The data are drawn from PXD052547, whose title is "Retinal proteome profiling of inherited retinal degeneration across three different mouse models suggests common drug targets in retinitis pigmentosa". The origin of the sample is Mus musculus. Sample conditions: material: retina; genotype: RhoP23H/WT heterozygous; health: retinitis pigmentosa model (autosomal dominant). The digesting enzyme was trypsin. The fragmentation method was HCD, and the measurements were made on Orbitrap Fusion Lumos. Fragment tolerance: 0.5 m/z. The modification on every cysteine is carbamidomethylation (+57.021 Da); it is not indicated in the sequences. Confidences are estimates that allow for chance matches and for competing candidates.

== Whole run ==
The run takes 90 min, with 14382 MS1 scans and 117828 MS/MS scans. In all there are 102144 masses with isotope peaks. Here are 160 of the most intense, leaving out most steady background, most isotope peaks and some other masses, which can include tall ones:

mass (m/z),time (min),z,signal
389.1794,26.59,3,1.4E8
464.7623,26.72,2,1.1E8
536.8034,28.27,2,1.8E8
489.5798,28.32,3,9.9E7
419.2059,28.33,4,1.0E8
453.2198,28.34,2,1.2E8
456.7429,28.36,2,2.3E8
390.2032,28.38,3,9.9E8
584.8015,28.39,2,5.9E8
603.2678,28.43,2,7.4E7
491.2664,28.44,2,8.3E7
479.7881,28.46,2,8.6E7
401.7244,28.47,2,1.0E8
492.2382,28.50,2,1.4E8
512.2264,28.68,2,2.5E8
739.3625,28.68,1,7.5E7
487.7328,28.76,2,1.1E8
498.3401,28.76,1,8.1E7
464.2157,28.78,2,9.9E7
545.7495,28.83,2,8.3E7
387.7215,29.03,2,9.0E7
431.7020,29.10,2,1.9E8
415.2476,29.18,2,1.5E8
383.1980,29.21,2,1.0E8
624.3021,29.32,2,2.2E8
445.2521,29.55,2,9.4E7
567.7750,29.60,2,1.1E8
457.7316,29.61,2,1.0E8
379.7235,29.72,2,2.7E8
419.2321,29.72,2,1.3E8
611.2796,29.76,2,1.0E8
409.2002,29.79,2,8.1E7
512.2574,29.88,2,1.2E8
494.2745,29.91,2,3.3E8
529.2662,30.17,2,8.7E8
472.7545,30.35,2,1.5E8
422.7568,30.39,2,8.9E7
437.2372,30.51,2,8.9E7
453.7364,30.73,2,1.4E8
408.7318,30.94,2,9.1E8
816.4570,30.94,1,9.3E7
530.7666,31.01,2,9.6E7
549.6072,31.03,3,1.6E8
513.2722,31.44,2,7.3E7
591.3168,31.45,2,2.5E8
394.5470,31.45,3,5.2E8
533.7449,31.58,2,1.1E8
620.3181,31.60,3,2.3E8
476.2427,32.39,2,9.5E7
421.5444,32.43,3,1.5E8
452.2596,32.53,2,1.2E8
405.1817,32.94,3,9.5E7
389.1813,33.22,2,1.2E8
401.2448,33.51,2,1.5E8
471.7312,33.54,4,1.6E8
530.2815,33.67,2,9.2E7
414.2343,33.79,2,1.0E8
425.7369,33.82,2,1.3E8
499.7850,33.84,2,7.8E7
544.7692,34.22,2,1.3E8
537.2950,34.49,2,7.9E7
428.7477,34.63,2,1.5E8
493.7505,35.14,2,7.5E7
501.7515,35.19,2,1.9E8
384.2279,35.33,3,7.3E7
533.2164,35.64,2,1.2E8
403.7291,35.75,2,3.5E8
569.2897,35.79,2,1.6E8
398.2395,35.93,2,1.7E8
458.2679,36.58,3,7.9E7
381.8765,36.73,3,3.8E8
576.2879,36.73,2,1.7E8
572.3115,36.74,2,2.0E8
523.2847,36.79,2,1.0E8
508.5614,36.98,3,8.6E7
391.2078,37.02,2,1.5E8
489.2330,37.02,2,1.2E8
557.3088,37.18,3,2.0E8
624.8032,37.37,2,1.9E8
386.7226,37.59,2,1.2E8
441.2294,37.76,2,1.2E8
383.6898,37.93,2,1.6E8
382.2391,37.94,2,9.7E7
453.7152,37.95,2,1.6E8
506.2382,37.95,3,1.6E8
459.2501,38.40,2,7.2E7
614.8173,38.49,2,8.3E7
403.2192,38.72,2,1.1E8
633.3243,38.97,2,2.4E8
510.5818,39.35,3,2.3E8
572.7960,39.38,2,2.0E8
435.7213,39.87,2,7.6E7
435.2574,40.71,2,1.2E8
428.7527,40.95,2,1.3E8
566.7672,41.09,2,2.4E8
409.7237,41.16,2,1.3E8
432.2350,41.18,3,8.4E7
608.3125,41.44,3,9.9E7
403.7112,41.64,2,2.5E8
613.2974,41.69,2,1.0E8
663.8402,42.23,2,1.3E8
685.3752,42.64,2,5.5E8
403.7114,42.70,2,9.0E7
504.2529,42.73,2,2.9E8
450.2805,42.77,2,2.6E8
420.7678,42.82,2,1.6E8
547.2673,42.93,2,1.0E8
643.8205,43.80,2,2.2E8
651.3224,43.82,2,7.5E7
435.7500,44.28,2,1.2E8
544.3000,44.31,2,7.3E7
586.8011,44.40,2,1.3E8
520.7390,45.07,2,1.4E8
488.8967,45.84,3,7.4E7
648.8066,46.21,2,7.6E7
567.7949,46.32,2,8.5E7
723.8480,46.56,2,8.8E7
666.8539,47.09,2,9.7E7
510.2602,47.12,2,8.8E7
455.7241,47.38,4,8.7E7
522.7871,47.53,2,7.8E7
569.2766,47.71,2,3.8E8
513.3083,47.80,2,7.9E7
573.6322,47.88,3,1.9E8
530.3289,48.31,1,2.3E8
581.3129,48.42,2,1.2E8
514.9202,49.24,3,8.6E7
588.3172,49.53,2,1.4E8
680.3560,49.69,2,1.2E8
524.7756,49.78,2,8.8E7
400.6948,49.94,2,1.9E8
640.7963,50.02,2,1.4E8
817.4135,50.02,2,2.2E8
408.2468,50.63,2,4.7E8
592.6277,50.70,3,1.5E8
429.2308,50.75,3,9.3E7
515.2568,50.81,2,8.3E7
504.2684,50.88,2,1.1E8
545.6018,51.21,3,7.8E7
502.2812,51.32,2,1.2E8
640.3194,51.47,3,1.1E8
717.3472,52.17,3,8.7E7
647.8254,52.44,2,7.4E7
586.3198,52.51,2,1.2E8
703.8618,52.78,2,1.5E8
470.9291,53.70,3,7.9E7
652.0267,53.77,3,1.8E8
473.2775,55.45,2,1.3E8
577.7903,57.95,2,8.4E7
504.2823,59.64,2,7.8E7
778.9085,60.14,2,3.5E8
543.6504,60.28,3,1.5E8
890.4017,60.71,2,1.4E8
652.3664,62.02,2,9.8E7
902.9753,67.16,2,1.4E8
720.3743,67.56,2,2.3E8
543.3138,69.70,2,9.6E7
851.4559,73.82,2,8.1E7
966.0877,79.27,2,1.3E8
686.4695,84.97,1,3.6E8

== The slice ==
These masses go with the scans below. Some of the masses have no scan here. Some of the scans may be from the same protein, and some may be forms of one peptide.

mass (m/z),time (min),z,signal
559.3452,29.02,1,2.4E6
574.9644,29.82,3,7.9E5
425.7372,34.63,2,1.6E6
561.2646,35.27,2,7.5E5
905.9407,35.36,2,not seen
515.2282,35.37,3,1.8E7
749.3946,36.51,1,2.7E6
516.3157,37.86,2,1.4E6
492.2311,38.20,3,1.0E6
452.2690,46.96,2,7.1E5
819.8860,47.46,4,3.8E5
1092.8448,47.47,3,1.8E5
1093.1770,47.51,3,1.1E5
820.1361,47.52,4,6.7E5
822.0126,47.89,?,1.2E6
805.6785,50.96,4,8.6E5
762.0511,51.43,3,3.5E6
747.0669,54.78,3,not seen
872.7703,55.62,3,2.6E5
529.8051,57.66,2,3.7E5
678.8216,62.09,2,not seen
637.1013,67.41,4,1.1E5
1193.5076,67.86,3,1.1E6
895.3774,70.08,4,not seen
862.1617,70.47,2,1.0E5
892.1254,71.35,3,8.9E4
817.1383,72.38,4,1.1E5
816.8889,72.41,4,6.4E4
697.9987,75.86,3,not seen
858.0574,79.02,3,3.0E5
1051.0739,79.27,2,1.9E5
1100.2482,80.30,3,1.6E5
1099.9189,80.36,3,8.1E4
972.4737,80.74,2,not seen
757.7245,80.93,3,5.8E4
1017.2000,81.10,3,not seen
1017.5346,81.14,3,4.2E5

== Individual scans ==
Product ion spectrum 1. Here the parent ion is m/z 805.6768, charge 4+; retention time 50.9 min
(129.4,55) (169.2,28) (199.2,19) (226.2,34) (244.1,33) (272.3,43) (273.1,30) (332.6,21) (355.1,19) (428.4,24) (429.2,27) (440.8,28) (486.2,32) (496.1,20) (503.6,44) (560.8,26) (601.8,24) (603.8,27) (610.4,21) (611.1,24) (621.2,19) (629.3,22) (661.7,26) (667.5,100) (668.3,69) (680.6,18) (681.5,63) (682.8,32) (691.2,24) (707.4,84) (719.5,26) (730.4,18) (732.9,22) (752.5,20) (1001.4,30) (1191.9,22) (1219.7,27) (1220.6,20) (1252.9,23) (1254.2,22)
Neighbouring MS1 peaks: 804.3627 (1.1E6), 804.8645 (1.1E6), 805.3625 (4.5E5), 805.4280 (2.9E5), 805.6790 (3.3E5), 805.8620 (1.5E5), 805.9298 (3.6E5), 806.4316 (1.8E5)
Interpreted peaks: y2 at 272.3; y6 at 610.4; y7 at 707.4; y14²⁺ at 730.4; y19³⁺ at 667.5; y21³⁺ at 732.9; b6 at 681.5; b11²⁺ at 560.8; b12 at 1219.7; b12 isotope at 1220.6
ID: VRVPTQPTSGPVPTTQIQEASAEHPPAVAPR selected as M+1
Certainty: weak
Alternatives: VRVPTQPTSGPVPTTQ(deam)IQEASAEHPPAVAPR [very weak]; VRVPTQPTSGPVPTTQIQ(deam)EASAEHPPAVAPR [very weak]
Source protein: NADH:ubiquinone oxidoreductase core subunit V3 (Ndufv3, Q3U422)

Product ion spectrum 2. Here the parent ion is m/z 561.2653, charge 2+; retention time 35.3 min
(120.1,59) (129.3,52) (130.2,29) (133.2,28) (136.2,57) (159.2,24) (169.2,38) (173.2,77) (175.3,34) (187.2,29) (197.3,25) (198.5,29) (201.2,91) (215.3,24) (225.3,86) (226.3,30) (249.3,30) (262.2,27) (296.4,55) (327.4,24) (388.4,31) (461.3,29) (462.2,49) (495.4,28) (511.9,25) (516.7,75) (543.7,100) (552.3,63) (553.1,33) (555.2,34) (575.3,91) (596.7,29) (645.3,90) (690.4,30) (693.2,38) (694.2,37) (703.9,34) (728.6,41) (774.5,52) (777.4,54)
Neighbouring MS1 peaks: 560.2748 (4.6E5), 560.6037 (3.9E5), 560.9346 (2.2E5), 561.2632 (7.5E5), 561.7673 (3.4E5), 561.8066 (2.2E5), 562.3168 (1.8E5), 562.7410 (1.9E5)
Interpreted peaks: y1 at 175.3; y3 at 388.4; y5 at 645.3; y6 at 774.5; y7²⁺ at 461.3; b2 at 201.2; a2 at 173.2; precursor-H2O²⁺ at 552.3; F immonium at 120.1
ID: AEFEEQNVR
Certainty: strong
Source protein: CGG triplet repeat-binding protein 1 (Cggbp1, Q8BHG9)

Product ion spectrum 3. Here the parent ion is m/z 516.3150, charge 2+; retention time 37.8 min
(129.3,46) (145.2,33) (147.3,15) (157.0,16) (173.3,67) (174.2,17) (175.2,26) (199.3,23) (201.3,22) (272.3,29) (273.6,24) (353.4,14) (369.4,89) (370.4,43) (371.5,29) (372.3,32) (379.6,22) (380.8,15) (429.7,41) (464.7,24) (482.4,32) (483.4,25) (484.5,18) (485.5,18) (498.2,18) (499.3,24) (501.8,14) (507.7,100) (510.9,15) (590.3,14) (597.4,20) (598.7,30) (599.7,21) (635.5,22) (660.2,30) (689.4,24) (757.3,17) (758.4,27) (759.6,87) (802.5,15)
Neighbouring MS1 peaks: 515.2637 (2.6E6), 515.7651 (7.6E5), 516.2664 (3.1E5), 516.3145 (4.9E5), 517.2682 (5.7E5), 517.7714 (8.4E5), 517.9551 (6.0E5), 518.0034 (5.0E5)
Interpreted peaks: y3 at 372.3; y5 at 590.3; y6 at 689.4; y7 at 802.5; b6 at 660.2; b7 at 757.3; precursor-H2O²⁺ at 507.7
ID: KTLVAFPQK
Certainty: weak
Source protein: NADH:ubiquinone oxidoreductase core subunit V3 (Ndufv3, Q3U422), if the peptide is right

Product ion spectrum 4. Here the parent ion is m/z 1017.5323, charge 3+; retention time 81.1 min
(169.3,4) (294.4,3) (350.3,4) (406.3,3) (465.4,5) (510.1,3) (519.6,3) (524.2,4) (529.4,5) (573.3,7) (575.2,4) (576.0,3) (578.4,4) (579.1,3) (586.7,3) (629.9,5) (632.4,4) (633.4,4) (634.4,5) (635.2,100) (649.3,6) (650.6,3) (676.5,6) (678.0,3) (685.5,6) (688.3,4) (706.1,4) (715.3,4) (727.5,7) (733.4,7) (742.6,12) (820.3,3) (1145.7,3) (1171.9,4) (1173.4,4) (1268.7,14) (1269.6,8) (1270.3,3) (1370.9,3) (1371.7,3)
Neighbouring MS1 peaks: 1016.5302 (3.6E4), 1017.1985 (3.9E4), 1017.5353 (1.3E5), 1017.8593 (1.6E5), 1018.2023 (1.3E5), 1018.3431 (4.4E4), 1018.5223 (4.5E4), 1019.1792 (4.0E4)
Interpreted peaks: none made
ID: unassigned

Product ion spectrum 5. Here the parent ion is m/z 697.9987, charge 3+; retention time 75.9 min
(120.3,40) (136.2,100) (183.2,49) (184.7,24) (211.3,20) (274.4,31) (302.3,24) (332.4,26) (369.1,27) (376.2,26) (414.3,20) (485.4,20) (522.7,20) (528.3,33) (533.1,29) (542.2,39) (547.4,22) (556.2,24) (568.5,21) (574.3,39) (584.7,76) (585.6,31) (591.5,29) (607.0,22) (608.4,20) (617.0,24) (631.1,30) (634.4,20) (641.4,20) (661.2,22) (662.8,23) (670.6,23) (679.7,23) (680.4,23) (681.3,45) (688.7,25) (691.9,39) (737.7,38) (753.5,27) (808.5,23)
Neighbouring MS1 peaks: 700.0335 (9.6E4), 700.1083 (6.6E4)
Interpreted peaks: y3 at 332.4; y5 at 574.3; y6 at 737.7; y7 at 808.5; b4 at 414.3; b5 at 485.4; b6 at 556.2; b10²⁺ at 542.2; Y immonium at 136.2
ID: VN(deam)AQAAAYEYMAAYIENAK
Certainty: weak
Alternatives: VNAQ(deam)AAAYEYMAAYIENAK [very weak]
The peaks do not settle the modification site.
Source protein: COP9 signalosome complex subunit 5 (Cops5, O35864), if the peptide is right

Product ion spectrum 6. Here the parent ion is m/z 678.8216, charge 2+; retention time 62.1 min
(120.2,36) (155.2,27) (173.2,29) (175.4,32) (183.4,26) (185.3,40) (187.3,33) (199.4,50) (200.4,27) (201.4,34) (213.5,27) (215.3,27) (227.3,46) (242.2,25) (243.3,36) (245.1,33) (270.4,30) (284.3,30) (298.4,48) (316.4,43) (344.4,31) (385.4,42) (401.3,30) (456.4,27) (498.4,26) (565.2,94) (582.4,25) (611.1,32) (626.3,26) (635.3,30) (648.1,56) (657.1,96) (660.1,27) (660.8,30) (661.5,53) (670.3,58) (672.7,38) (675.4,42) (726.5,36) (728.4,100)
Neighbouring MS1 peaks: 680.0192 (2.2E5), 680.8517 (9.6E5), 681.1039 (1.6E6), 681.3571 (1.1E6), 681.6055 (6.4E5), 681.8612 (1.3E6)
Interpreted peaks: y1 at 175.4; y5 at 728.4; b2 at 201.4; b3 at 316.4; b2-H2O at 183.4; b5-H2O at 498.4; a2 at 173.2; F immonium at 120.2
ID: EADLSLYNEFR
Certainty: strong
Source protein: Rab-3A-interacting protein (Rab3ip, Q68EF0)

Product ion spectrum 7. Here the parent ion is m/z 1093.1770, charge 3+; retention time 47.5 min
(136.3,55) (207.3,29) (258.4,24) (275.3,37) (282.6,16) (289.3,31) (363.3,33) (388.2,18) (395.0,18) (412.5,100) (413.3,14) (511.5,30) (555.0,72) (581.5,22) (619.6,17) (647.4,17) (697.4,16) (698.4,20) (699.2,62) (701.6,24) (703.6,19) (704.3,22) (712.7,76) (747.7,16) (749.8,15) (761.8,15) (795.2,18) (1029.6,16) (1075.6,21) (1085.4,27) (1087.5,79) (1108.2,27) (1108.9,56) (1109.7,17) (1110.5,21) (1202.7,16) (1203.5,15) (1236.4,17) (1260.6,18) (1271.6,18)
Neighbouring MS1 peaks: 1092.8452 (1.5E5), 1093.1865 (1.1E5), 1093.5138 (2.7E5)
Interpreted peaks: y2 at 275.3; y3 at 412.5; y4 at 511.5; y10 at 1108.9; y10²⁺ at 555.0; y22²⁺ at 1202.7; y23²⁺ at 1271.6; b3 at 363.3; b12 at 1260.6; b13²⁺ at 712.7; b20²⁺ at 1085.4; y2-NH3 at 258.4; a2 at 207.3; precursor-H2O³⁺ at 1087.5; Y immonium at 136.3; y10 isotope at 1109.7
ID: AYQETSGHLESGYVISGTCQ(deam)PSEGNLVHQK
Certainty: weak
Alternatives: AYQETSGHLESGYVISGTCQPSEGNLVHQK selected as M+1 [very weak]
The 1 Da shift has two readings: isotope or deamidation.
Source protein: Microtubule-associated protein (Map4, E9PZ43)

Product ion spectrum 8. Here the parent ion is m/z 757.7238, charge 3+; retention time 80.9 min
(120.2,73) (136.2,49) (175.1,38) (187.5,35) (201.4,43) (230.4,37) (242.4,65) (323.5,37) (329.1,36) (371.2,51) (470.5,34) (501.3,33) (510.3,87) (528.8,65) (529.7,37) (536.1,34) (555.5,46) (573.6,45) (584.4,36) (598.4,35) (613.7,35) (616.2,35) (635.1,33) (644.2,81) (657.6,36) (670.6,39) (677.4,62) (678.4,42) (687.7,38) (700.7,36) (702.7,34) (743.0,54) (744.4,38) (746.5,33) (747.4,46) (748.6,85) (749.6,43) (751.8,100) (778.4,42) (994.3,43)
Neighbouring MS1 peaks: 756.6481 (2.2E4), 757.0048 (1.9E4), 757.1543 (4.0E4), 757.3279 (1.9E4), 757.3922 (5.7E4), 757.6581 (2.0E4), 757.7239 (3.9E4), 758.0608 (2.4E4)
Interpreted peaks: y1 at 175.1; y3 at 329.1; b5 at 584.4; b9²⁺ at 528.8; b14²⁺ at 778.4; precursor-H2O³⁺ at 751.8
ID: LQTLKQNTESPRASADNSPGR selected as M+1
Certainty: very weak
Alternatives: WWQVRGLPPSSATGLCSRGR [very weak]; SVLKAIEQADLLQEEDESPR selected as M+1 [very weak]
Another sequence also explains some of the peaks.

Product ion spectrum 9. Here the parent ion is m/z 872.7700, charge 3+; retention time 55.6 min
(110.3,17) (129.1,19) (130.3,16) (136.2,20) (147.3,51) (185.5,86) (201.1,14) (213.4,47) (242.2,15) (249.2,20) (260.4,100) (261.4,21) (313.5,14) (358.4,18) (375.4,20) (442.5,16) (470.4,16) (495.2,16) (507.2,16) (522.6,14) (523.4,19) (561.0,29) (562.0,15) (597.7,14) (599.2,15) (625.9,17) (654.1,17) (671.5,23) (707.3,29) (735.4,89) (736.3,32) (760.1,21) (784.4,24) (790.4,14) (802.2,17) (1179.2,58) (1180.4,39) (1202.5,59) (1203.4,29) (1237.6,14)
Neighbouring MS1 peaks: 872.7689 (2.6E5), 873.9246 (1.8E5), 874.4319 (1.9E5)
Interpreted peaks: y1 at 147.3; y2 at 260.4; y3 at 375.4; y9²⁺ at 561.0; y22²⁺ at 1202.5; b2 at 213.4; b5 at 470.4; b7 at 735.4; y1-H2O at 129.1; y2-H2O at 242.2; y3-NH3 at 358.4; a2 at 185.5; a5 at 442.5; y6 or b16-H2O²⁺ at 790.4; H immonium at 110.3; Y immonium at 136.2; b7 isotope at 736.3
ID: LVSGIQHPGSAGVYETTQHFMDIK selected as M+1
Certainty: weak
Alternatives: LVSGIQHPGSAGVYETTQ(deam)HFMDIK [very weak]
The 1 Da shift has two readings: isotope or deamidation.
Source protein: Protein ERGIC-53 (Lman1, Q9D0F3)

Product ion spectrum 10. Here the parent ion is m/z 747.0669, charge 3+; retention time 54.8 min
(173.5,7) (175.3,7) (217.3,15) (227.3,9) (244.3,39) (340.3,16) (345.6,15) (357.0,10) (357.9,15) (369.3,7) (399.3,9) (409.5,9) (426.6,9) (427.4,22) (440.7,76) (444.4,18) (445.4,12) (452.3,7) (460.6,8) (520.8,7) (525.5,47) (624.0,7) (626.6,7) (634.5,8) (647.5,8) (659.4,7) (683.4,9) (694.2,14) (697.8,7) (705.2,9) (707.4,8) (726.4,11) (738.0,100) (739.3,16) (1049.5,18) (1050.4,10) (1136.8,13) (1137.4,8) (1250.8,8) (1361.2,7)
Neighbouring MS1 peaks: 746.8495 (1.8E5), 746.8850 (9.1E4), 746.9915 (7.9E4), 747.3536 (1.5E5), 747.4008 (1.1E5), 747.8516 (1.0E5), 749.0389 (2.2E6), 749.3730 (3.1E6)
Interpreted peaks: y1 at 175.3; y3 at 444.4; b2 at 244.3; b7²⁺ at 409.5; b11 at 1250.8; b12²⁺ at 683.4; y3-NH3 at 427.4; b2-NH3 at 227.3; b3-NH3 at 340.3
ID: RSLPEHPAFQSDTGISALRR selected as M+1
Certainty: weak
Source protein: TBC1 domain family member 8B (Tbc1d8b, A3KGB4), if the peptide is right

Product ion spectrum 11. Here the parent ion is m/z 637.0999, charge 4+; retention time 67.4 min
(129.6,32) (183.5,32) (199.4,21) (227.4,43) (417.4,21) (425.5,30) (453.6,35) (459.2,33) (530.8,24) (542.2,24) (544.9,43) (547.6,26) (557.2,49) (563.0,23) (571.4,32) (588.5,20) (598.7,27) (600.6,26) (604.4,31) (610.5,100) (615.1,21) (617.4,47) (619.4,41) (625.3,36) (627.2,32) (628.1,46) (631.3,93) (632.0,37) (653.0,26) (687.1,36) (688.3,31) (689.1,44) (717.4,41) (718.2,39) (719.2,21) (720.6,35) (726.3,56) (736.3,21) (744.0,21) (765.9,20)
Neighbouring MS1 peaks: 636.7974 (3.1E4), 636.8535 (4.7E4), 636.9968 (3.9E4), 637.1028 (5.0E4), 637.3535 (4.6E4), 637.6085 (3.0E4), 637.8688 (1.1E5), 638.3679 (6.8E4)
Interpreted peaks: none made
ID: no confident match

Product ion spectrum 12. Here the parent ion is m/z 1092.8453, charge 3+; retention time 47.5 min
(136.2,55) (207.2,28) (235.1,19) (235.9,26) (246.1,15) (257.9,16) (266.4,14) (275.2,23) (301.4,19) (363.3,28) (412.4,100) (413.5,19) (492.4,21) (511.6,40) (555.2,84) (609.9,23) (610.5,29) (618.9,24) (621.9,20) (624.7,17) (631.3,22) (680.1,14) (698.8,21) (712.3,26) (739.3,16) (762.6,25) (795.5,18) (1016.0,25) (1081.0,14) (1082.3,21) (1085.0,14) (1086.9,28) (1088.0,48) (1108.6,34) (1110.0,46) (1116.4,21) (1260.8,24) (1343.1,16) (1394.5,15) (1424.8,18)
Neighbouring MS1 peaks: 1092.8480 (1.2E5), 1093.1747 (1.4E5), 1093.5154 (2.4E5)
Interpreted peaks: y2 at 275.2; y3 at 412.4; y4 at 511.6; y5 at 624.7; y7 at 795.5; y10 at 1108.6; y10²⁺ at 555.2; y20²⁺ at 1081.0; y25²⁺ at 1343.1; b2 at 235.1; b3 at 363.3; b4 at 492.4; b10 at 1116.4; b12 at 1260.8; b20²⁺ at 1085.0; y17³⁺ or y11²⁺ at 618.9; Y immonium at 136.2; y3 isotope at 413.5
ID: AYQETSGHLESGYVISGTCQPSEGNLVHQK
Certainty: very strong
Source protein: Microtubule-associated protein (Map4, E9PZ43)

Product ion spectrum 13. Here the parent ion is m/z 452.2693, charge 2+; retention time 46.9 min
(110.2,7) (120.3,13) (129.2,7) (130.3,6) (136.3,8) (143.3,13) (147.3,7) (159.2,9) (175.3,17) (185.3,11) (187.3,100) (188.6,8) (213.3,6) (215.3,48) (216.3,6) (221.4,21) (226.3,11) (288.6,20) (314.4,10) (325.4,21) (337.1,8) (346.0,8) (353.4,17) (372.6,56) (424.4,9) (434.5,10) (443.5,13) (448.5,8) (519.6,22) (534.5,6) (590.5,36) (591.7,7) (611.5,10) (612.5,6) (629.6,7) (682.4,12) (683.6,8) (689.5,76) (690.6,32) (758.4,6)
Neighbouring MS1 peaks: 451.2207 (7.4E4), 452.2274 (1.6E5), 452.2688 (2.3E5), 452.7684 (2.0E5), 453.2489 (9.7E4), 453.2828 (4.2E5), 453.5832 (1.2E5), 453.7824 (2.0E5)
Interpreted peaks: y1 at 147.3; y3 at 372.6; y4 at 519.6; y5 at 590.5; y6 at 689.5; b2 at 215.3; b3 at 314.4; b6 at 629.6; y1-H2O at 129.2; b6-H2O at 611.5; a2 at 187.3; precursor-H2O²⁺ at 443.5; F immonium at 120.3; y6 isotope at 690.6
ID: TLVAFPQK
Certainty: very strong
Source protein: NADH:ubiquinone oxidoreductase core subunit V3 (Ndufv3, Q3U422)

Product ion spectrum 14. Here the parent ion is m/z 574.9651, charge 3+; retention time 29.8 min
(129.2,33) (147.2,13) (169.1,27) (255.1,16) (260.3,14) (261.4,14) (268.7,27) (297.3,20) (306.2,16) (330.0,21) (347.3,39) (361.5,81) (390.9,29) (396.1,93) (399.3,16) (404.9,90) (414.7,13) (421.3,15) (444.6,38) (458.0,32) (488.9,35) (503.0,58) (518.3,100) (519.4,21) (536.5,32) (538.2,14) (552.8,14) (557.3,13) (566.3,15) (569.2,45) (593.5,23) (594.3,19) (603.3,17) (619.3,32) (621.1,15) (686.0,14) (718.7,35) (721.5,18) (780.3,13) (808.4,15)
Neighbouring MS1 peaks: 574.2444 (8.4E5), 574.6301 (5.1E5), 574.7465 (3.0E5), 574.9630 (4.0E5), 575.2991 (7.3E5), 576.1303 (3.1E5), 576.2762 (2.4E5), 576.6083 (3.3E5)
Interpreted peaks: y1 at 147.2; y2 at 261.4; y3 at 421.3; y4 at 518.3; y5 at 619.3; y8²⁺ at 458.0; b3 at 399.3; b4 at 536.5; b4²⁺ at 268.7; b5 at 593.5; b5²⁺ at 297.3; b6 at 721.5; b6²⁺ at 361.5; b7 at 808.4; b7²⁺ at 404.9; b9²⁺ at 503.0; b10²⁺ at 552.8; b11²⁺ at 603.3; a1 or y1-H2O at 129.2; y6 or y13²⁺ at 718.7; y4 isotope at 519.4
ID: RELHGQSPVVTPCNK selected as M+1
Certainty: strong
Source protein: Cleavage and polyadenylation specificity factor subunit 6 (Cpsf6, Q6NVF9)

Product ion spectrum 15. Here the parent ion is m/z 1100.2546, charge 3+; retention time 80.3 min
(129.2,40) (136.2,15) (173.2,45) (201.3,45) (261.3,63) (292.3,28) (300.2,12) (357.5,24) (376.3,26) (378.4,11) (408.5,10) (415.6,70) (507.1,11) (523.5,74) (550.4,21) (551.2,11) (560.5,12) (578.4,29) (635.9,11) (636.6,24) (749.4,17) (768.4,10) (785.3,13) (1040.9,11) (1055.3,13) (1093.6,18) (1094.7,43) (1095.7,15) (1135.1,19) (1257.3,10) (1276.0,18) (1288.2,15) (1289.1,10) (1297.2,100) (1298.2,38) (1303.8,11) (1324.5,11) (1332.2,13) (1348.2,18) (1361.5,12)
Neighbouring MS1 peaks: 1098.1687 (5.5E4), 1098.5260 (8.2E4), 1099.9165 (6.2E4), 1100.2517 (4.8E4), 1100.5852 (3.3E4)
Interpreted peaks: y2 at 261.3; y3 at 376.3; y4 at 523.5; y5 at 636.6; y6 at 749.4; y11 at 1303.8; y22²⁺ at 1297.2; y23²⁺ at 1361.5; b2 at 201.3; b3 at 300.2; b4 at 415.6; b5 at 578.4; b18²⁺ at 1055.3; b22²⁺ at 1276.0; b23²⁺ at 1332.2; y1-H2O at 129.2; a2 at 173.2; a5 at 550.4; precursor-H2O³⁺ at 1094.7; Y immonium at 136.2
ID: SIVDYKPSLDLLEQQHQ(deam)LIQEALIFDNK
Certainty: very weak
Alternatives: SIVDYKPSLDLLEQQ(deam)HQLIQEALIFDNK [very weak]; SIVDYKPSLDLLEQ(deam)QHQLIQEALIFDNK [very weak]
The peaks do not settle the modification site.
Source protein: Alpha-actinin-4 (Actn4, P57780), if the peptide is right

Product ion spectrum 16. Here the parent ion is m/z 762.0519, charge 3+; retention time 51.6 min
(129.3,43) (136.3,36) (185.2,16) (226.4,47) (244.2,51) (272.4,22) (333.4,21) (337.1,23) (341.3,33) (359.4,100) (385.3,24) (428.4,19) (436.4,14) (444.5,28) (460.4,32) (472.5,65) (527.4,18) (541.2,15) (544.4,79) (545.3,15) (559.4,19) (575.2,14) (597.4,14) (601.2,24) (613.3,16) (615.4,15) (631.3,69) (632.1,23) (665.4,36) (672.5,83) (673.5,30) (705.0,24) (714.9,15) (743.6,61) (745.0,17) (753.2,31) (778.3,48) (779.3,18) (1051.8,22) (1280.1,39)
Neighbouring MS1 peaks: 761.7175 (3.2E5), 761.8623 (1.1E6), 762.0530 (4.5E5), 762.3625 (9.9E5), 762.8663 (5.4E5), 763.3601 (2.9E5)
Interpreted peaks: y2 at 272.4; y3 at 359.4; y4 at 460.4; y6 at 672.5; y6²⁺ at 337.1; y7 at 743.6; y12²⁺ at 613.3; b4 at 436.4; b12²⁺ at 615.4; Y immonium at 136.3; y6 isotope at 673.5
ID: SGYQQAASEHGLVVIAPDTSPR selected as M+1
Certainty: moderate
Alternatives: SGYQQ(deam)AASEHGLVVIAPDTSPR [very weak]
The 1 Da shift has two readings: isotope or deamidation.
Source protein: S-formylglutathione hydrolase (Esd, Q9R0P3)

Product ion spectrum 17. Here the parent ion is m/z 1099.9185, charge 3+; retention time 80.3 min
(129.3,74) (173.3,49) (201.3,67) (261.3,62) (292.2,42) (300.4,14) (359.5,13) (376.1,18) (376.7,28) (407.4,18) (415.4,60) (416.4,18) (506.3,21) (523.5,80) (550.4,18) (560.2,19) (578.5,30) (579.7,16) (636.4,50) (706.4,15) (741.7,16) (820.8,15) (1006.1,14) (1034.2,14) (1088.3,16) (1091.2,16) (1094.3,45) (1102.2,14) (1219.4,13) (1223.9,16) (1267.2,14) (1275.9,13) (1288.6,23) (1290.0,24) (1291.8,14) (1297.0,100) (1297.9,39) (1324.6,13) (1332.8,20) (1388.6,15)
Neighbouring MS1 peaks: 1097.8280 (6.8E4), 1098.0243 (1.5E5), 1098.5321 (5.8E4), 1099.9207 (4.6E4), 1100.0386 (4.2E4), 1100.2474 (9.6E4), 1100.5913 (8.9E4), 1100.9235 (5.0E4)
Interpreted peaks: y2 at 261.3; y4 at 523.5; y5 at 636.4; y7 at 820.8; y17²⁺ at 1034.2; y22²⁺ at 1297.0; b2 at 201.3; b3 at 300.4; b4 at 415.4; b5 at 578.5; b6 at 706.4; b10²⁺ at 560.2; b24²⁺ at 1388.6; y1-H2O at 129.3; y4-NH3 at 506.3; b19-H2O²⁺ at 1102.2; a2 at 173.3; a5 at 550.4; precursor-H2O³⁺ at 1094.3; b4 isotope at 416.4
ID: SIVDYKPSLDLLEQQHQLIQEALIFDNK
Certainty: strong
Source protein: Alpha-actinin-4 (Actn4, P57780)

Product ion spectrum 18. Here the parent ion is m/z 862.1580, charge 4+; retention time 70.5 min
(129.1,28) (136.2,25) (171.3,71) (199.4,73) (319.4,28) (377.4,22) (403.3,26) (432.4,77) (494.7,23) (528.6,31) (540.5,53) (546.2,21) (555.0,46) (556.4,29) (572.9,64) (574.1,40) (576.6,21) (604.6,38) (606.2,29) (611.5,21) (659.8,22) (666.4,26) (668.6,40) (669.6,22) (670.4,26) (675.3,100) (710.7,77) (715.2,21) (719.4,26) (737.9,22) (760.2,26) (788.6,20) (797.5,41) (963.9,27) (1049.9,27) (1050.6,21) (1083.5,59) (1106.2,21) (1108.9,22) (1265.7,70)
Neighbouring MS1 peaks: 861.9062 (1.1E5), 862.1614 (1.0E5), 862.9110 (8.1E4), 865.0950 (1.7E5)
Interpreted peaks: y3 at 377.4; y4 at 540.5; y5 at 668.6; y6 at 797.5; y9 at 1108.9; y9²⁺ at 555.0; y18²⁺ at 1049.9; y19²⁺ at 1106.2; y19³⁺ at 737.9; y30³⁺ at 1083.5; b2 at 199.4; b7 at 604.6; b15²⁺ at 710.7; b16²⁺ at 760.2; a2 at 171.3; Y immonium at 136.2; y5 isotope at 669.6
ID: VVYGGGAAEISCALAVSQ(deam)EADKCPTLEQYAMR
Certainty: very weak
Alternatives: VVYGGGAAEISCALAVSQEADKCPTLEQYAMR selected as M+1 [very weak]
Source protein: T-complex protein 1 subunit epsilon (Cct5, P80316), if the peptide is right

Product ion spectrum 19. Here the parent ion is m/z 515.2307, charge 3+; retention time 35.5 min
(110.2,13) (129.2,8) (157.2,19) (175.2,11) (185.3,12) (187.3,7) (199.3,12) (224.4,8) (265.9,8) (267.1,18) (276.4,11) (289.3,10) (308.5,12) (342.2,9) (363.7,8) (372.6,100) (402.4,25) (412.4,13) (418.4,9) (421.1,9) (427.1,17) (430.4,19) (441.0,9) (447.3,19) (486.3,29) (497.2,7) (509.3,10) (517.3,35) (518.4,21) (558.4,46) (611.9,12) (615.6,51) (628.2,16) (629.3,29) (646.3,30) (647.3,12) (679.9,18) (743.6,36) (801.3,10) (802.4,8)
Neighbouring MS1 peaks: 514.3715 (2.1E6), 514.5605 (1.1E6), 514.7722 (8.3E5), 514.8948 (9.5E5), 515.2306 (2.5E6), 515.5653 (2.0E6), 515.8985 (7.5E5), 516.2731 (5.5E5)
Interpreted peaks: y1 at 175.2; y2 at 289.3; y3 at 402.4; y4 at 517.3; y5 at 646.3; y6 at 743.6; b2 at 267.1; b3 at 430.4; b5 at 629.3; b7 at 801.3; y1-H2O at 157.2; b8-H2O²⁺ at 441.0; y6²⁺ or b6²⁺ at 372.6; H immonium at 110.2; y5 isotope at 647.3
ID: HEYQAN(deam)GPEDLNR
Certainty: strong
Source protein: Destrin (Dstn, Q9R0P5)

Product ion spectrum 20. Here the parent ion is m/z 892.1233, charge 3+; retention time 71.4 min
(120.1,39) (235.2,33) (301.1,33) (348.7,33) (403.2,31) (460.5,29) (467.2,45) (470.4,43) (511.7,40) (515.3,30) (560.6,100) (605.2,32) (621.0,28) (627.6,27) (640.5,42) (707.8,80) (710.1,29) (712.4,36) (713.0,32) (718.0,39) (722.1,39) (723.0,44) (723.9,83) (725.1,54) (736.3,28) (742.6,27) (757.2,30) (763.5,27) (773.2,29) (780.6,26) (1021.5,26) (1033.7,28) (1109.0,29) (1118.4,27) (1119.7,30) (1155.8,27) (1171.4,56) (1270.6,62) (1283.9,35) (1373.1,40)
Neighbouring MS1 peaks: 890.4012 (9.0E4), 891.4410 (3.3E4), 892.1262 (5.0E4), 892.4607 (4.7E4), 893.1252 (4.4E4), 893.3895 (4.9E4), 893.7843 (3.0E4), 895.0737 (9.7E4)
Interpreted peaks: y11 at 1119.7; y11²⁺ at 560.6; y14²⁺ at 723.0; y15²⁺ at 780.6; b7 at 712.4; b22²⁺ at 1109.0; y22-H2O²⁺ at 1118.4; b4-H2O at 403.2; F immonium at 120.1
ID: VSFSYAGLSSDDPDLGPAHVVTVIAR selected as M+1
Certainty: weak
Source protein: Transmembrane protein 43 (Tmem43, Q9DBS1), if the peptide is right

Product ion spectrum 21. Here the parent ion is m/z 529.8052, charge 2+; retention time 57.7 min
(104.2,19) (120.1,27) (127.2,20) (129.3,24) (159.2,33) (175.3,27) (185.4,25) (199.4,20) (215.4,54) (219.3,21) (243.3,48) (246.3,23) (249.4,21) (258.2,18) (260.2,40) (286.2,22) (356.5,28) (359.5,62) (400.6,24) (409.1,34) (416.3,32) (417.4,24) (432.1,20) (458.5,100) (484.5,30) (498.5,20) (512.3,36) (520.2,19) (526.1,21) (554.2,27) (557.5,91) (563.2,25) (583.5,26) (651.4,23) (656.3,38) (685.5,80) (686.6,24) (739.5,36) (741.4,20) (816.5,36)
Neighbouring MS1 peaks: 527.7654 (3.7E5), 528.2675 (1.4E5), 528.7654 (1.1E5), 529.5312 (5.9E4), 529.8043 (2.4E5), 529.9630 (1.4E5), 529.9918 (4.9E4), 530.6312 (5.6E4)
Interpreted peaks: y1 at 175.3; y2 at 246.3; y3 at 359.5; y4 at 458.5; y5 at 557.5; y6 at 685.5; y7 at 816.5; y7²⁺ at 409.1; b2 at 243.3; b5-H2O at 583.5; a2 at 215.4; M immonium at 104.2; y6 isotope at 686.6
ID: ELMQVVLAR
Certainty: very strong
Source protein: AP-1 complex subunit sigma-1A (Ap1s1, P61967)

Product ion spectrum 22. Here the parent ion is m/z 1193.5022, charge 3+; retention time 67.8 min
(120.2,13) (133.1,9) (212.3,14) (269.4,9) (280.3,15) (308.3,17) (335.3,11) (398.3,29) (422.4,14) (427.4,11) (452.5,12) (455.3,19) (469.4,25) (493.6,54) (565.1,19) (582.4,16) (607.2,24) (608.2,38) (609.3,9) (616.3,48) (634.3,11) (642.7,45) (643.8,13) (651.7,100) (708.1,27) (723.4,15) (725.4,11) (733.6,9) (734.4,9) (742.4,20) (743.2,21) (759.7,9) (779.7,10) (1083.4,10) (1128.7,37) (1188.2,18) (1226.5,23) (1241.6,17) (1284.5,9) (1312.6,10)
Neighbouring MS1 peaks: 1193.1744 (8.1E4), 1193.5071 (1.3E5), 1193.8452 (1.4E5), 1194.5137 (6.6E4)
Interpreted peaks: y2 at 335.3; y3 at 422.4; y4 at 493.6; y5 at 608.2; y6 at 723.4; y10 at 1128.7; y10²⁺ at 565.1; y11 at 1241.6; y12 at 1312.6; b11²⁺ at 616.3; b12²⁺ at 651.7; b22²⁺ at 1226.5; F immonium at 120.2; y5 isotope at 609.3
ID: QTFTGHESDIN(deam)AICFFPNGEAICTGSDDASCR
Certainty: weak
Alternatives: QTFTGHESDINAICFFPN(deam)GEAICTGSDDASCR [very weak]; Q(deam)TFTGHESDINAICFFPNGEAICTGSDDASCR [very weak]
The peaks do not settle the modification site.
Source protein: Guanine nucleotide-binding protein G(I)/G(S)/G(T) subunit beta-3 (Gnb3, Q61011), if the peptide is right

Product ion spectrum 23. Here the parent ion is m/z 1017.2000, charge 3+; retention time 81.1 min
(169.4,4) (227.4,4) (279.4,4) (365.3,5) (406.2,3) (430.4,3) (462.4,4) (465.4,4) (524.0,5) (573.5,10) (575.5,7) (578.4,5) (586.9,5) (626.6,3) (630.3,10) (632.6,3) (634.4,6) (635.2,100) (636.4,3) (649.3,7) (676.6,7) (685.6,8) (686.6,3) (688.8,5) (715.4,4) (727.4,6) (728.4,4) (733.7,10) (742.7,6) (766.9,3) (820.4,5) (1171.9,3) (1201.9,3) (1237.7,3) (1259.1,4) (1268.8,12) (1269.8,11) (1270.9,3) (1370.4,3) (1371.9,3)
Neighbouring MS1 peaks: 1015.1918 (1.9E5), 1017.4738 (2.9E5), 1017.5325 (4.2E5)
Interpreted peaks: y5 at 575.5; y11 at 1171.9; y12 at 1268.8; y13²⁺ at 685.6; b4 at 406.2; b7 or y12²⁺ at 635.2; y12 isotope at 1269.8
ID: NFSGAASTSLLGPPPGLLTPPVATDLSQNAR
Certainty: weak
Source protein: Cell cycle and apoptosis regulator protein 2 (Ccar2, Q8VDP4), if the peptide is right

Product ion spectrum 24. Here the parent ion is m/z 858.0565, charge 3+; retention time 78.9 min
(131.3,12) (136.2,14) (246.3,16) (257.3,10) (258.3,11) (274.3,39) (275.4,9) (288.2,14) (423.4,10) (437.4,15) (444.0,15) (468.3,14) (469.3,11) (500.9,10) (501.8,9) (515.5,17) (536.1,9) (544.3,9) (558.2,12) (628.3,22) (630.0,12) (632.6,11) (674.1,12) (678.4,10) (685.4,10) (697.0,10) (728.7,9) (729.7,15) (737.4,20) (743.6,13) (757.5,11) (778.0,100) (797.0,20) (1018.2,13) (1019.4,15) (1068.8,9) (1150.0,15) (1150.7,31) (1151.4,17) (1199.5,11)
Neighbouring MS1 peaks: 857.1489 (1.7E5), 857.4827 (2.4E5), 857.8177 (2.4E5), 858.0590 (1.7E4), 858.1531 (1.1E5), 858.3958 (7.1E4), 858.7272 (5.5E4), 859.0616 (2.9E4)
Interpreted peaks: y11²⁺ at 737.4; b2 at 274.3; y2-H2O at 257.3; y2-NH3 at 258.3; y18²⁺ or b18²⁺ at 1150.0
ID: LCDLAQQRNCEDMIQM(ox)FQKK
Certainty: very weak
Alternatives: SNAFDMEKYLTKTEFSSCEGAR selected as M+1 [very weak]; SN(deam)AFDMEKYLTKTEFSSCEGAR [very weak]

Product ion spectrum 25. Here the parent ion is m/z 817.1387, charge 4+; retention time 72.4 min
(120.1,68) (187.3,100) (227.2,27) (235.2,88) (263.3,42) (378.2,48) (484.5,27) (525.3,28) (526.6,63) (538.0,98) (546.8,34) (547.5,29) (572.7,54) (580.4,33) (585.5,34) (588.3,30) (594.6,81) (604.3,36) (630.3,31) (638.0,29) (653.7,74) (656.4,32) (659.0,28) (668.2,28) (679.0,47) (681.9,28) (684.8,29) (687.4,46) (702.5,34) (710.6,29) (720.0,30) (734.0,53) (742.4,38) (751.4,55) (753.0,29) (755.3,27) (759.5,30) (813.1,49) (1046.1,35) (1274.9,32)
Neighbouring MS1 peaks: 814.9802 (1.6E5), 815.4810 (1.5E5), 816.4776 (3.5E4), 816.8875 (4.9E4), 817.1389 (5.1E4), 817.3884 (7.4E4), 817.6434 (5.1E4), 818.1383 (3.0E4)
Interpreted peaks: y11²⁺ at 638.0; y19³⁺ at 687.4; b2 at 263.3; b10²⁺ at 546.8; b13²⁺ at 710.6; y21-H2O³⁺ at 753.0; a2 at 235.2; b12²⁺ or y18³⁺ at 653.7
ID: MMVDKDGDVTITNDGATILSMMDVDHQIAK selected as M+1
Certainty: very weak
Source protein: T-complex protein 1 subunit epsilon (Cct5, P80316), if the peptide is right

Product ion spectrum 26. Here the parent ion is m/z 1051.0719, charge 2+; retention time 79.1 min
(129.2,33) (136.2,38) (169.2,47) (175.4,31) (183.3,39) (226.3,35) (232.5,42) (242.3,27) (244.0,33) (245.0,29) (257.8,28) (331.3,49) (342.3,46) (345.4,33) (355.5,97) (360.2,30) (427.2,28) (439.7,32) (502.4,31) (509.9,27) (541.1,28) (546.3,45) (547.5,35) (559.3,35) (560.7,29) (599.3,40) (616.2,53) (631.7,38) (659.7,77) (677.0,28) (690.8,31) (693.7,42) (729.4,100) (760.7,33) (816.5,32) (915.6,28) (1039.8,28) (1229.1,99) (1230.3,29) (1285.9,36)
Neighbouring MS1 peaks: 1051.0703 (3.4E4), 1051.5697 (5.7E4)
Interpreted peaks: y1 at 175.4; y2 at 232.5; y3 at 331.3; y5 at 559.3; y7 at 729.4; y8 at 816.5; y9 at 915.6; y12 at 1229.1; b3 at 360.2; b5 at 546.3; b6 at 659.7; b7 at 760.7; b12 at 1285.9; b2-NH3 at 183.3; b3-H2O at 342.3; y12 isotope at 1230.3
ID: KACADITLAELVSGLEVVGR
Certainty: very strong
Source protein: Guanine nucleotide-binding protein G(I)/G(S)/G(T) subunit beta-3 (Gnb3, Q61011)

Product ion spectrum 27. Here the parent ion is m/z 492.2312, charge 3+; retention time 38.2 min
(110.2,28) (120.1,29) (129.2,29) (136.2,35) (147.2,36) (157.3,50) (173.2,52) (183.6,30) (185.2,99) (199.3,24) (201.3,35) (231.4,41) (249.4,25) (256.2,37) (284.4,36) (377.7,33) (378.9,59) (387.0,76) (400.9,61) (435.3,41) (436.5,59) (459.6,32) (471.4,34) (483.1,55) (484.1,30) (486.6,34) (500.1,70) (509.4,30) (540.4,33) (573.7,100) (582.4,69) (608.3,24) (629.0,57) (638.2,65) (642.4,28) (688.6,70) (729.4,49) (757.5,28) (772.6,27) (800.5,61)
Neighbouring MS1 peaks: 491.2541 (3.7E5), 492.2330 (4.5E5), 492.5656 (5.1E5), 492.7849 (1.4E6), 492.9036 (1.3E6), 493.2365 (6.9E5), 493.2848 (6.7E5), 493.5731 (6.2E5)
Interpreted peaks: y1 at 147.2; y6 at 642.4; y9²⁺ at 471.4; y10²⁺ at 500.1; y11²⁺ at 573.7; y12²⁺ at 638.2; y13²⁺ at 688.6; y1-H2O at 129.2; a2 at 173.2; precursor-H2O³⁺ at 486.6; H immonium at 110.2; F immonium at 120.1
ID: VTEFGGELHEDGGK
Certainty: very strong
Source protein: CGG triplet repeat-binding protein 1 (Cggbp1, Q8BHG9)

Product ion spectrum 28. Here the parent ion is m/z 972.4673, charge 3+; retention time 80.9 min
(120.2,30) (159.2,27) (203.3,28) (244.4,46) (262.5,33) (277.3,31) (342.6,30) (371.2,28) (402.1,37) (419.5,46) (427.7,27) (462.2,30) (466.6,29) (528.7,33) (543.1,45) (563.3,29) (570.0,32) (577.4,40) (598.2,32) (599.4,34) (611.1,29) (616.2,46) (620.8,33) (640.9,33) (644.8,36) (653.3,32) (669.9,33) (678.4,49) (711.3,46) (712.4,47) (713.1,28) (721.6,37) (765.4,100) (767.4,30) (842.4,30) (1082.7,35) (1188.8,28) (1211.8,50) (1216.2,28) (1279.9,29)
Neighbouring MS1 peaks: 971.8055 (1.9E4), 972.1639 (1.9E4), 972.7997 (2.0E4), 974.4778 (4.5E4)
Interpreted peaks: y2 at 262.5; y4 at 462.2; y5 at 577.4; y6 at 678.4; y7 at 765.4; y10 at 1082.7; b2 at 277.3; b8-H2O at 842.4; F immonium at 120.2
ID: EFLQGATITEASAGNDDIFGLSTDSLSR
Certainty: strong
Source protein: Rab-3A-interacting protein (Rab3ip, Q68EF0)

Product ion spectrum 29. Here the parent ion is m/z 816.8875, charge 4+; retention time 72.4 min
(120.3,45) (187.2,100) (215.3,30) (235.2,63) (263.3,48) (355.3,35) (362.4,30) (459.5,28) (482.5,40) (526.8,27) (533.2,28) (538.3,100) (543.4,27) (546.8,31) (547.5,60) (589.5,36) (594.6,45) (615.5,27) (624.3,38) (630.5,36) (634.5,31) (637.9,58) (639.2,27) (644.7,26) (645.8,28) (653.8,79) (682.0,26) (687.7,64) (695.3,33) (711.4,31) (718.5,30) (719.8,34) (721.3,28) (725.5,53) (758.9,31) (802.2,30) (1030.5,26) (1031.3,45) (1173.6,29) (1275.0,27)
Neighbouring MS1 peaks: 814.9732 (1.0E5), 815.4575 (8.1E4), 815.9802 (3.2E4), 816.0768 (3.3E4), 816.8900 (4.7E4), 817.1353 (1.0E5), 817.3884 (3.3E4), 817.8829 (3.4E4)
Interpreted peaks: y4 at 459.5; y6 at 711.4; y11²⁺ at 637.9; y19³⁺ at 687.7; y21³⁺ at 758.9; b2 at 263.3; b10²⁺ at 546.8; a2 at 235.2; b12²⁺ or y18³⁺ at 653.8; y19²⁺ or b20-H2O²⁺ at 1030.5
ID: MMVDKDGDVTITNDGATILSMMDVDHQIAK
Certainty: strong
Source protein: T-complex protein 1 subunit epsilon (Cct5, P80316)

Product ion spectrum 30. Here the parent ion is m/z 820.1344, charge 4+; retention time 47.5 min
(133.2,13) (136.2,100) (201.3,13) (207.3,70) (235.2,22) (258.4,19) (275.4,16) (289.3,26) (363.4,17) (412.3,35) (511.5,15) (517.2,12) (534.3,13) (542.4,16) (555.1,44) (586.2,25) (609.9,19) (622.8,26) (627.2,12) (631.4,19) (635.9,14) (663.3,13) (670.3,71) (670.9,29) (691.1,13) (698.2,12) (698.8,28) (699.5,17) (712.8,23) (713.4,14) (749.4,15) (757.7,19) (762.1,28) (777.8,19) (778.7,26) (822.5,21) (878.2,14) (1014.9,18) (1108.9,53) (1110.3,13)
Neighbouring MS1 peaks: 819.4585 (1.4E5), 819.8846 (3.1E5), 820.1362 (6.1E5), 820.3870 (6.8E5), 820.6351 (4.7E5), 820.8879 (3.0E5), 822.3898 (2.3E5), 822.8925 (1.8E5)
Interpreted peaks: y2 at 275.4; y3 at 412.3; y4 at 511.5; y10 at 1108.9; y10²⁺ at 555.1; y16²⁺ at 878.2; b2 at 235.2; b3 at 363.4; b14²⁺ at 762.1; y2-NH3 at 258.4; a2 at 207.3; Y immonium at 136.2
ID: AYQETSGHLESGYVISGTCQPSEGNLVHQK selected as M+1
Certainty: weak
Alternatives: AYQ(deam)ETSGHLESGYVISGTCQPSEGNLVHQK [very weak]
The 1 Da shift has two readings: isotope or deamidation.
Source protein: Microtubule-associated protein (Map4, E9PZ43), if the peptide is right

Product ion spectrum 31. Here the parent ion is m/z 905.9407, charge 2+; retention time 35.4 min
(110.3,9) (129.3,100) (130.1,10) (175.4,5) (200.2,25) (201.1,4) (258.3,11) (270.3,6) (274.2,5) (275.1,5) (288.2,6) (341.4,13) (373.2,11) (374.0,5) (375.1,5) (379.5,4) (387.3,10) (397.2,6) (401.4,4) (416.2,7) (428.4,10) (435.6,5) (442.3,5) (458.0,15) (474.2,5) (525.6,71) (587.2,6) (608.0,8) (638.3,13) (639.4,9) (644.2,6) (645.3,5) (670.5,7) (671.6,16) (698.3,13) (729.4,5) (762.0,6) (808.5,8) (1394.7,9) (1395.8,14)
Interpreted peaks: y3 at 341.4; y4 at 428.4; y5 at 525.6; y6 at 638.3; y8 at 808.5; y13 at 1394.7; y13²⁺ at 698.3; y14²⁺ at 762.0; b3 at 288.2; b4 at 416.2; y1-H2O at 129.3; b3-H2O at 270.3; H immonium at 110.3
ID: ESAKPCEAEGILPSHGK selected as M+1
Certainty: strong
Source protein: NADH:ubiquinone oxidoreductase core subunit V3 (Ndufv3, Q3U422)

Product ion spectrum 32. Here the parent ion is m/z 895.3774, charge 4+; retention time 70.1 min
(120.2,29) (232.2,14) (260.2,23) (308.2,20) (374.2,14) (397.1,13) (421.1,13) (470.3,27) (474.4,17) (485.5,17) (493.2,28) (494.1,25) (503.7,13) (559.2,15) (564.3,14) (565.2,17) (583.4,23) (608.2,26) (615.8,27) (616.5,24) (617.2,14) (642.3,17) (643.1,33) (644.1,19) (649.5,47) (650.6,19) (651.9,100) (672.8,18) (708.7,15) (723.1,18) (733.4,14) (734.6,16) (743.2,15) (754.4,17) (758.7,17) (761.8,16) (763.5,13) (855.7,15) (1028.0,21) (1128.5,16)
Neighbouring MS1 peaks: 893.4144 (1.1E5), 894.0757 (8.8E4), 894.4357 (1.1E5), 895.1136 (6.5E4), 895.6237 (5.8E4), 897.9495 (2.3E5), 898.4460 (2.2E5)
Interpreted peaks: y4 at 493.2; y5 at 608.2; y6 at 723.1; y10 at 1128.5; y16²⁺ at 855.7; b11²⁺ at 615.8; F immonium at 120.2
ID: QTFTGHESDINAICFFPN(deam)GEAICTGSDDASCR
Certainty: very weak
Alternatives: Q(deam)TFTGHESDINAICFFPNGEAICTGSDDASCR [very weak]; QTFTGHESDIN(deam)AICFFPNGEAICTGSDDASCR [very weak]
The peaks do not settle the modification site.
Source protein: Guanine nucleotide-binding protein G(I)/G(S)/G(T) subunit beta-3 (Gnb3, Q61011), if the peptide is right

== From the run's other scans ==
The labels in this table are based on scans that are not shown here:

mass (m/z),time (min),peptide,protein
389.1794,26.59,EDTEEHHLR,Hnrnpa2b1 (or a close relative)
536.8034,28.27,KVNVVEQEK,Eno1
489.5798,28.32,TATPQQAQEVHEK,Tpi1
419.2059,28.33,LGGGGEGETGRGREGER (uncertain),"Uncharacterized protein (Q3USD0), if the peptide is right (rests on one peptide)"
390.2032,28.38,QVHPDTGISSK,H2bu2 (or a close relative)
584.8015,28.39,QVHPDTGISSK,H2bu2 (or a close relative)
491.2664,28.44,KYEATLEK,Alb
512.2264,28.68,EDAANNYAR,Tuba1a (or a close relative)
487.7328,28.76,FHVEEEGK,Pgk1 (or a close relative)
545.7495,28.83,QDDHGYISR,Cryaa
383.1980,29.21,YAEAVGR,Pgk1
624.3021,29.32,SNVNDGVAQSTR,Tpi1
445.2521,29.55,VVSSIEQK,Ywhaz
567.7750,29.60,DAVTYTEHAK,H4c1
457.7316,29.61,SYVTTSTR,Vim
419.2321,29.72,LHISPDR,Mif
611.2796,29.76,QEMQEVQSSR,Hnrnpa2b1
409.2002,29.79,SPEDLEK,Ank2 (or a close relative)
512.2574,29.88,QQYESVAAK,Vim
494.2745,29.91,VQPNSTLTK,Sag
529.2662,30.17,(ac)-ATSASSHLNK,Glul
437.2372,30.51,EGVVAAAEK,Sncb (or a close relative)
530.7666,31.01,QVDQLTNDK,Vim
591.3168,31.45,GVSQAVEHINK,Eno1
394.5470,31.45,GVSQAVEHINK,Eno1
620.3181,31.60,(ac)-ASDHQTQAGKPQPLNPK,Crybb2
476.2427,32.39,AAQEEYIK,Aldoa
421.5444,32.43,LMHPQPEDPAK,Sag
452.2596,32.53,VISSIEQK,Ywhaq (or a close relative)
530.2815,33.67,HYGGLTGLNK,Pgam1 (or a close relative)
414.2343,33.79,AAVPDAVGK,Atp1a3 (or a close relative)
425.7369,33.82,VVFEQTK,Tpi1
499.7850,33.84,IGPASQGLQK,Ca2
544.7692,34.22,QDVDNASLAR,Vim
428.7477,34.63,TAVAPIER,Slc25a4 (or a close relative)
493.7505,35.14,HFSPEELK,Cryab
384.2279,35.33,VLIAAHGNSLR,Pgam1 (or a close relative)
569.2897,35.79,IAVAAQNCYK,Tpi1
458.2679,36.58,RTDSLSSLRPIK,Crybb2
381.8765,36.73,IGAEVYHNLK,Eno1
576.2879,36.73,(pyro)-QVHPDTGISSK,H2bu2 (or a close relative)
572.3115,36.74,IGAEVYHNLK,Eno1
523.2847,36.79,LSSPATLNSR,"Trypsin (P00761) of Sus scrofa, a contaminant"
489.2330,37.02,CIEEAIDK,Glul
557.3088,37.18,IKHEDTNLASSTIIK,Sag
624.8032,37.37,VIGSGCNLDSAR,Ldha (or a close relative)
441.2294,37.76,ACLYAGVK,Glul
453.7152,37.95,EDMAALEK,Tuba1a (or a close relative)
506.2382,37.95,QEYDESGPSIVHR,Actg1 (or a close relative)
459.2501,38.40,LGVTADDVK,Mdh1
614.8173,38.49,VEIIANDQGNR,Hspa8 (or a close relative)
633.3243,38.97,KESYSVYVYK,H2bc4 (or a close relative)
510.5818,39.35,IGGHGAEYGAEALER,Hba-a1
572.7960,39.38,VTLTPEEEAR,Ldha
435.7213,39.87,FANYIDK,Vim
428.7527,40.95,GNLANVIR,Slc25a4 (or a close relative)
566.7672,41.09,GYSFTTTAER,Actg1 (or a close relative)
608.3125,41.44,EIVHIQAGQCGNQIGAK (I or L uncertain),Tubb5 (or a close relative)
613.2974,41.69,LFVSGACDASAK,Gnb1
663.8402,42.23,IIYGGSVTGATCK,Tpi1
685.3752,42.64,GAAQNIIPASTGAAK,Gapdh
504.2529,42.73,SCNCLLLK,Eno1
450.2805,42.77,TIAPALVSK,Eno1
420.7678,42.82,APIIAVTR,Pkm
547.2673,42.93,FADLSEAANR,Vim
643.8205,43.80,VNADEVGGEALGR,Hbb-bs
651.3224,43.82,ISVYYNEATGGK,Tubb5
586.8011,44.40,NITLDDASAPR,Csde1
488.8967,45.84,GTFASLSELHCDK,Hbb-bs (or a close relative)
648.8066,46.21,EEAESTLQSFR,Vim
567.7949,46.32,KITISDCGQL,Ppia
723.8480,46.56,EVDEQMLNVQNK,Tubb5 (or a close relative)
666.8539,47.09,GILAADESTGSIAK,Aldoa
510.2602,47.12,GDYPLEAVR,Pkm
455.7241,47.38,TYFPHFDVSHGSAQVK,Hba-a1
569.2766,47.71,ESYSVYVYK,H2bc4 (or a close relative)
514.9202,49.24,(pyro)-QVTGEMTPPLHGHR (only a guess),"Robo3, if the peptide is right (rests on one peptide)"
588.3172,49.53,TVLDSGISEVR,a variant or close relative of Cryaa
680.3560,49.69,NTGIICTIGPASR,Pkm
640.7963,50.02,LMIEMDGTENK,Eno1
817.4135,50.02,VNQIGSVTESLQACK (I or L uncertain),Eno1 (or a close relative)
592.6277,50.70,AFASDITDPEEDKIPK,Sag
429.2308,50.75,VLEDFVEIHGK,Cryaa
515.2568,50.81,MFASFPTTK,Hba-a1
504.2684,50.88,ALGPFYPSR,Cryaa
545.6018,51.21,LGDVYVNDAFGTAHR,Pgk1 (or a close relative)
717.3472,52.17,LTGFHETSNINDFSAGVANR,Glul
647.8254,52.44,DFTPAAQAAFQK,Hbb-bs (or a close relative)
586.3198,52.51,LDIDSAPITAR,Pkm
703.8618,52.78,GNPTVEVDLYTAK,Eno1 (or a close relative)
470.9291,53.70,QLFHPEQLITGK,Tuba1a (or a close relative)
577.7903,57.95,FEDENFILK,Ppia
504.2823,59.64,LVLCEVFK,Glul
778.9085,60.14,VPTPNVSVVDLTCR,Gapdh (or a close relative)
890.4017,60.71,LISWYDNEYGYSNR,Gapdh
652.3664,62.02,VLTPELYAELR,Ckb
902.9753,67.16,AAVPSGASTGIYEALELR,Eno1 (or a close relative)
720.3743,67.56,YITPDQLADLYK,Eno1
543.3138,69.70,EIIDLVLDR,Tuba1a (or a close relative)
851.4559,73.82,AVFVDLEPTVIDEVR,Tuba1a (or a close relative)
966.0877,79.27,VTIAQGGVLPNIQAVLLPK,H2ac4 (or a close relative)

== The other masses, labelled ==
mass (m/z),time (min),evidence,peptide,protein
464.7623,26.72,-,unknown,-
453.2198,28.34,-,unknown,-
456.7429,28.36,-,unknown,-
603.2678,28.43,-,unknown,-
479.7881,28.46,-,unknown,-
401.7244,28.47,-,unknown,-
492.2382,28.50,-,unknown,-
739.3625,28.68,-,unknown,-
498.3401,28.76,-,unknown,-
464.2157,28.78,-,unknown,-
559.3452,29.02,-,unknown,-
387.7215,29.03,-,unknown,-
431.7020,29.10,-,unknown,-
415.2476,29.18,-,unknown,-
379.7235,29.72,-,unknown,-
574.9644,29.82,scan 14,RELHGQSPVVTPCNK selected as M+1,Cpsf6
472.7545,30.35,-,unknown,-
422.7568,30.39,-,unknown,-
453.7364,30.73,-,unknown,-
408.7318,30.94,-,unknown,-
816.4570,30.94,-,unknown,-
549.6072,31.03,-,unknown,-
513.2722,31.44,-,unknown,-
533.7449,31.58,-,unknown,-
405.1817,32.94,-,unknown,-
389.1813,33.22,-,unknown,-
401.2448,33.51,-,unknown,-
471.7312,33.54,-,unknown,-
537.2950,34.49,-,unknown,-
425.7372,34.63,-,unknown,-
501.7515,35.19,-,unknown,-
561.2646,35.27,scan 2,AEFEEQNVR,Cggbp1
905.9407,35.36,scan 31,ESAKPCEAEGILPSHGK selected as M+1,Ndufv3
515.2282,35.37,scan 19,HEYQAN(deam)GPEDLNR,Dstn
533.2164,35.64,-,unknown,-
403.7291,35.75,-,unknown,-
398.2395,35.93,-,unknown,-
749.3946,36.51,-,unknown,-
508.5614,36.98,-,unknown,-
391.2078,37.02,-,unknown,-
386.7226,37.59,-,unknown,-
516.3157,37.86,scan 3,KTLVAFPQK (uncertain),"Ndufv3, if the peptide is right"
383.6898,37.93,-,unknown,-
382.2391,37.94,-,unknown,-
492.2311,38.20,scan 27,VTEFGGELHEDGGK,Cggbp1
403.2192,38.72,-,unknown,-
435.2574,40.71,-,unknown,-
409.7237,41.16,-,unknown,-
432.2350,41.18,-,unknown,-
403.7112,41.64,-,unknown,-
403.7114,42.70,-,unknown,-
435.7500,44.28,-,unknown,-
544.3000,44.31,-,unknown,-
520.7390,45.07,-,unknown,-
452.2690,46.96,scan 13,TLVAFPQK,Ndufv3
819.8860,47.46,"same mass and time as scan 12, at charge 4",AYQETSGHLESGYVISGTCQPSEGNLVHQK,Map4
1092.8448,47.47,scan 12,AYQETSGHLESGYVISGTCQPSEGNLVHQK,Map4
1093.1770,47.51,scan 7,AYQETSGHLESGYVISGTCQ(deam)PSEGNLVHQK (uncertain),Map4
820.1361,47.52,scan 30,AYQETSGHLESGYVISGTCQPSEGNLVHQK selected as M+1 (uncertain),"Map4, if the peptide is right"
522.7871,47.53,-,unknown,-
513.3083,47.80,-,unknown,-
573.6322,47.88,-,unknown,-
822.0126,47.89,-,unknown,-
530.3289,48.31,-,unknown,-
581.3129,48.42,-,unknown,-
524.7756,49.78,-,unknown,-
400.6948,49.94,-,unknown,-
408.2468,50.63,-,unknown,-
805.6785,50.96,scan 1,VRVPTQPTSGPVPTTQIQEASAEHPPAVAPR selected as M+1 (modification uncertain),Ndufv3
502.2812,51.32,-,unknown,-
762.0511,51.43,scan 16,SGYQQAASEHGLVVIAPDTSPR selected as M+1 (uncertain),Esd
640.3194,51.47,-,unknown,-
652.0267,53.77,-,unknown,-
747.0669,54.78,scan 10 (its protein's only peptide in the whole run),RSLPEHPAFQSDTGISALRR selected as M+1 (uncertain),"Tbc1d8b, if the peptide is right (rests on one peptide)"
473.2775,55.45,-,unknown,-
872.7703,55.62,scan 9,LVSGIQHPGSAGVYETTQHFMDIK selected as M+1 (uncertain),Lman1
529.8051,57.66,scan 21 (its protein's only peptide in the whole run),ELMQVVLAR,Ap1s1 (rests on one peptide)
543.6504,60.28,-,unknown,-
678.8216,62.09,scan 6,EADLSLYNEFR,Rab3ip
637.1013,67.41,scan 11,unknown,-
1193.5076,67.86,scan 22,QTFTGHESDIN(deam)AICFFPNGEAICTGSDDASCR (only a guess),"Gnb3, if the peptide is right"
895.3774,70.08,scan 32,QTFTGHESDINAICFFPN(deam)GEAICTGSDDASCR (only a guess),"Gnb3, if the peptide is right"
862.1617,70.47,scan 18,VVYGGGAAEISCALAVSQ(deam)EADKCPTLEQYAMR (only a guess),"Cct5, if the peptide is right"
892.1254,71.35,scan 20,VSFSYAGLSSDDPDLGPAHVVTVIAR selected as M+1 (only a guess),"Tmem43, if the peptide is right"
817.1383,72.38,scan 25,MMVDKDGDVTITNDGATILSMMDVDHQIAK selected as M+1 (only a guess),"Cct5, if the peptide is right"
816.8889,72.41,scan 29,MMVDKDGDVTITNDGATILSMMDVDHQIAK,Cct5
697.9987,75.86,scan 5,VN(deam)AQAAAYEYMAAYIENAK (uncertain),"Cops5, if the peptide is right"
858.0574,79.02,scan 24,LCDLAQQRNCEDMIQM(ox)FQKK (only a guess),-
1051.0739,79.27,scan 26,KACADITLAELVSGLEVVGR,Gnb3
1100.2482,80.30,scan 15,SIVDYKPSLDLLEQQHQ(deam)LIQEALIFDNK (only a guess),"Actn4, if the peptide is right"
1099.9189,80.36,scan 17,SIVDYKPSLDLLEQQHQLIQEALIFDNK,Actn4
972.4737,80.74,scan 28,EFLQGATITEASAGNDDIFGLSTDSLSR,Rab3ip
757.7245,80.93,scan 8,LQTLKQNTESPRASADNSPGR selected as M+1 (only a guess),-
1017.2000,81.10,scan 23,NFSGAASTSLLGPPPGLLTPPVATDLSQNAR (uncertain),"Ccar2, if the peptide is right"
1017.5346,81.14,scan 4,unknown,-
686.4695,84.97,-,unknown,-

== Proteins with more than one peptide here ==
- Scans 1, 13 and 31: 3 peptides of NADH:ubiquinone oxidoreductase core subunit V3 (Ndufv3, Q3U422). These scans cover residues 120-127 and 278-325 of its 468 residues. Scan 3 may belong here too.
- Scans 2 and 27: 2 peptides of CGG triplet repeat-binding protein 1 (Cggbp1, Q8BHG9). These scans cover residues 27-40 and 72-80 of its 167 residues.
- Scans 6 and 28: 2 peptides of Rab-3A-interacting protein (Rab3ip, Q68EF0). These scans cover residues 117-144 and 264-274 of its 428 residues.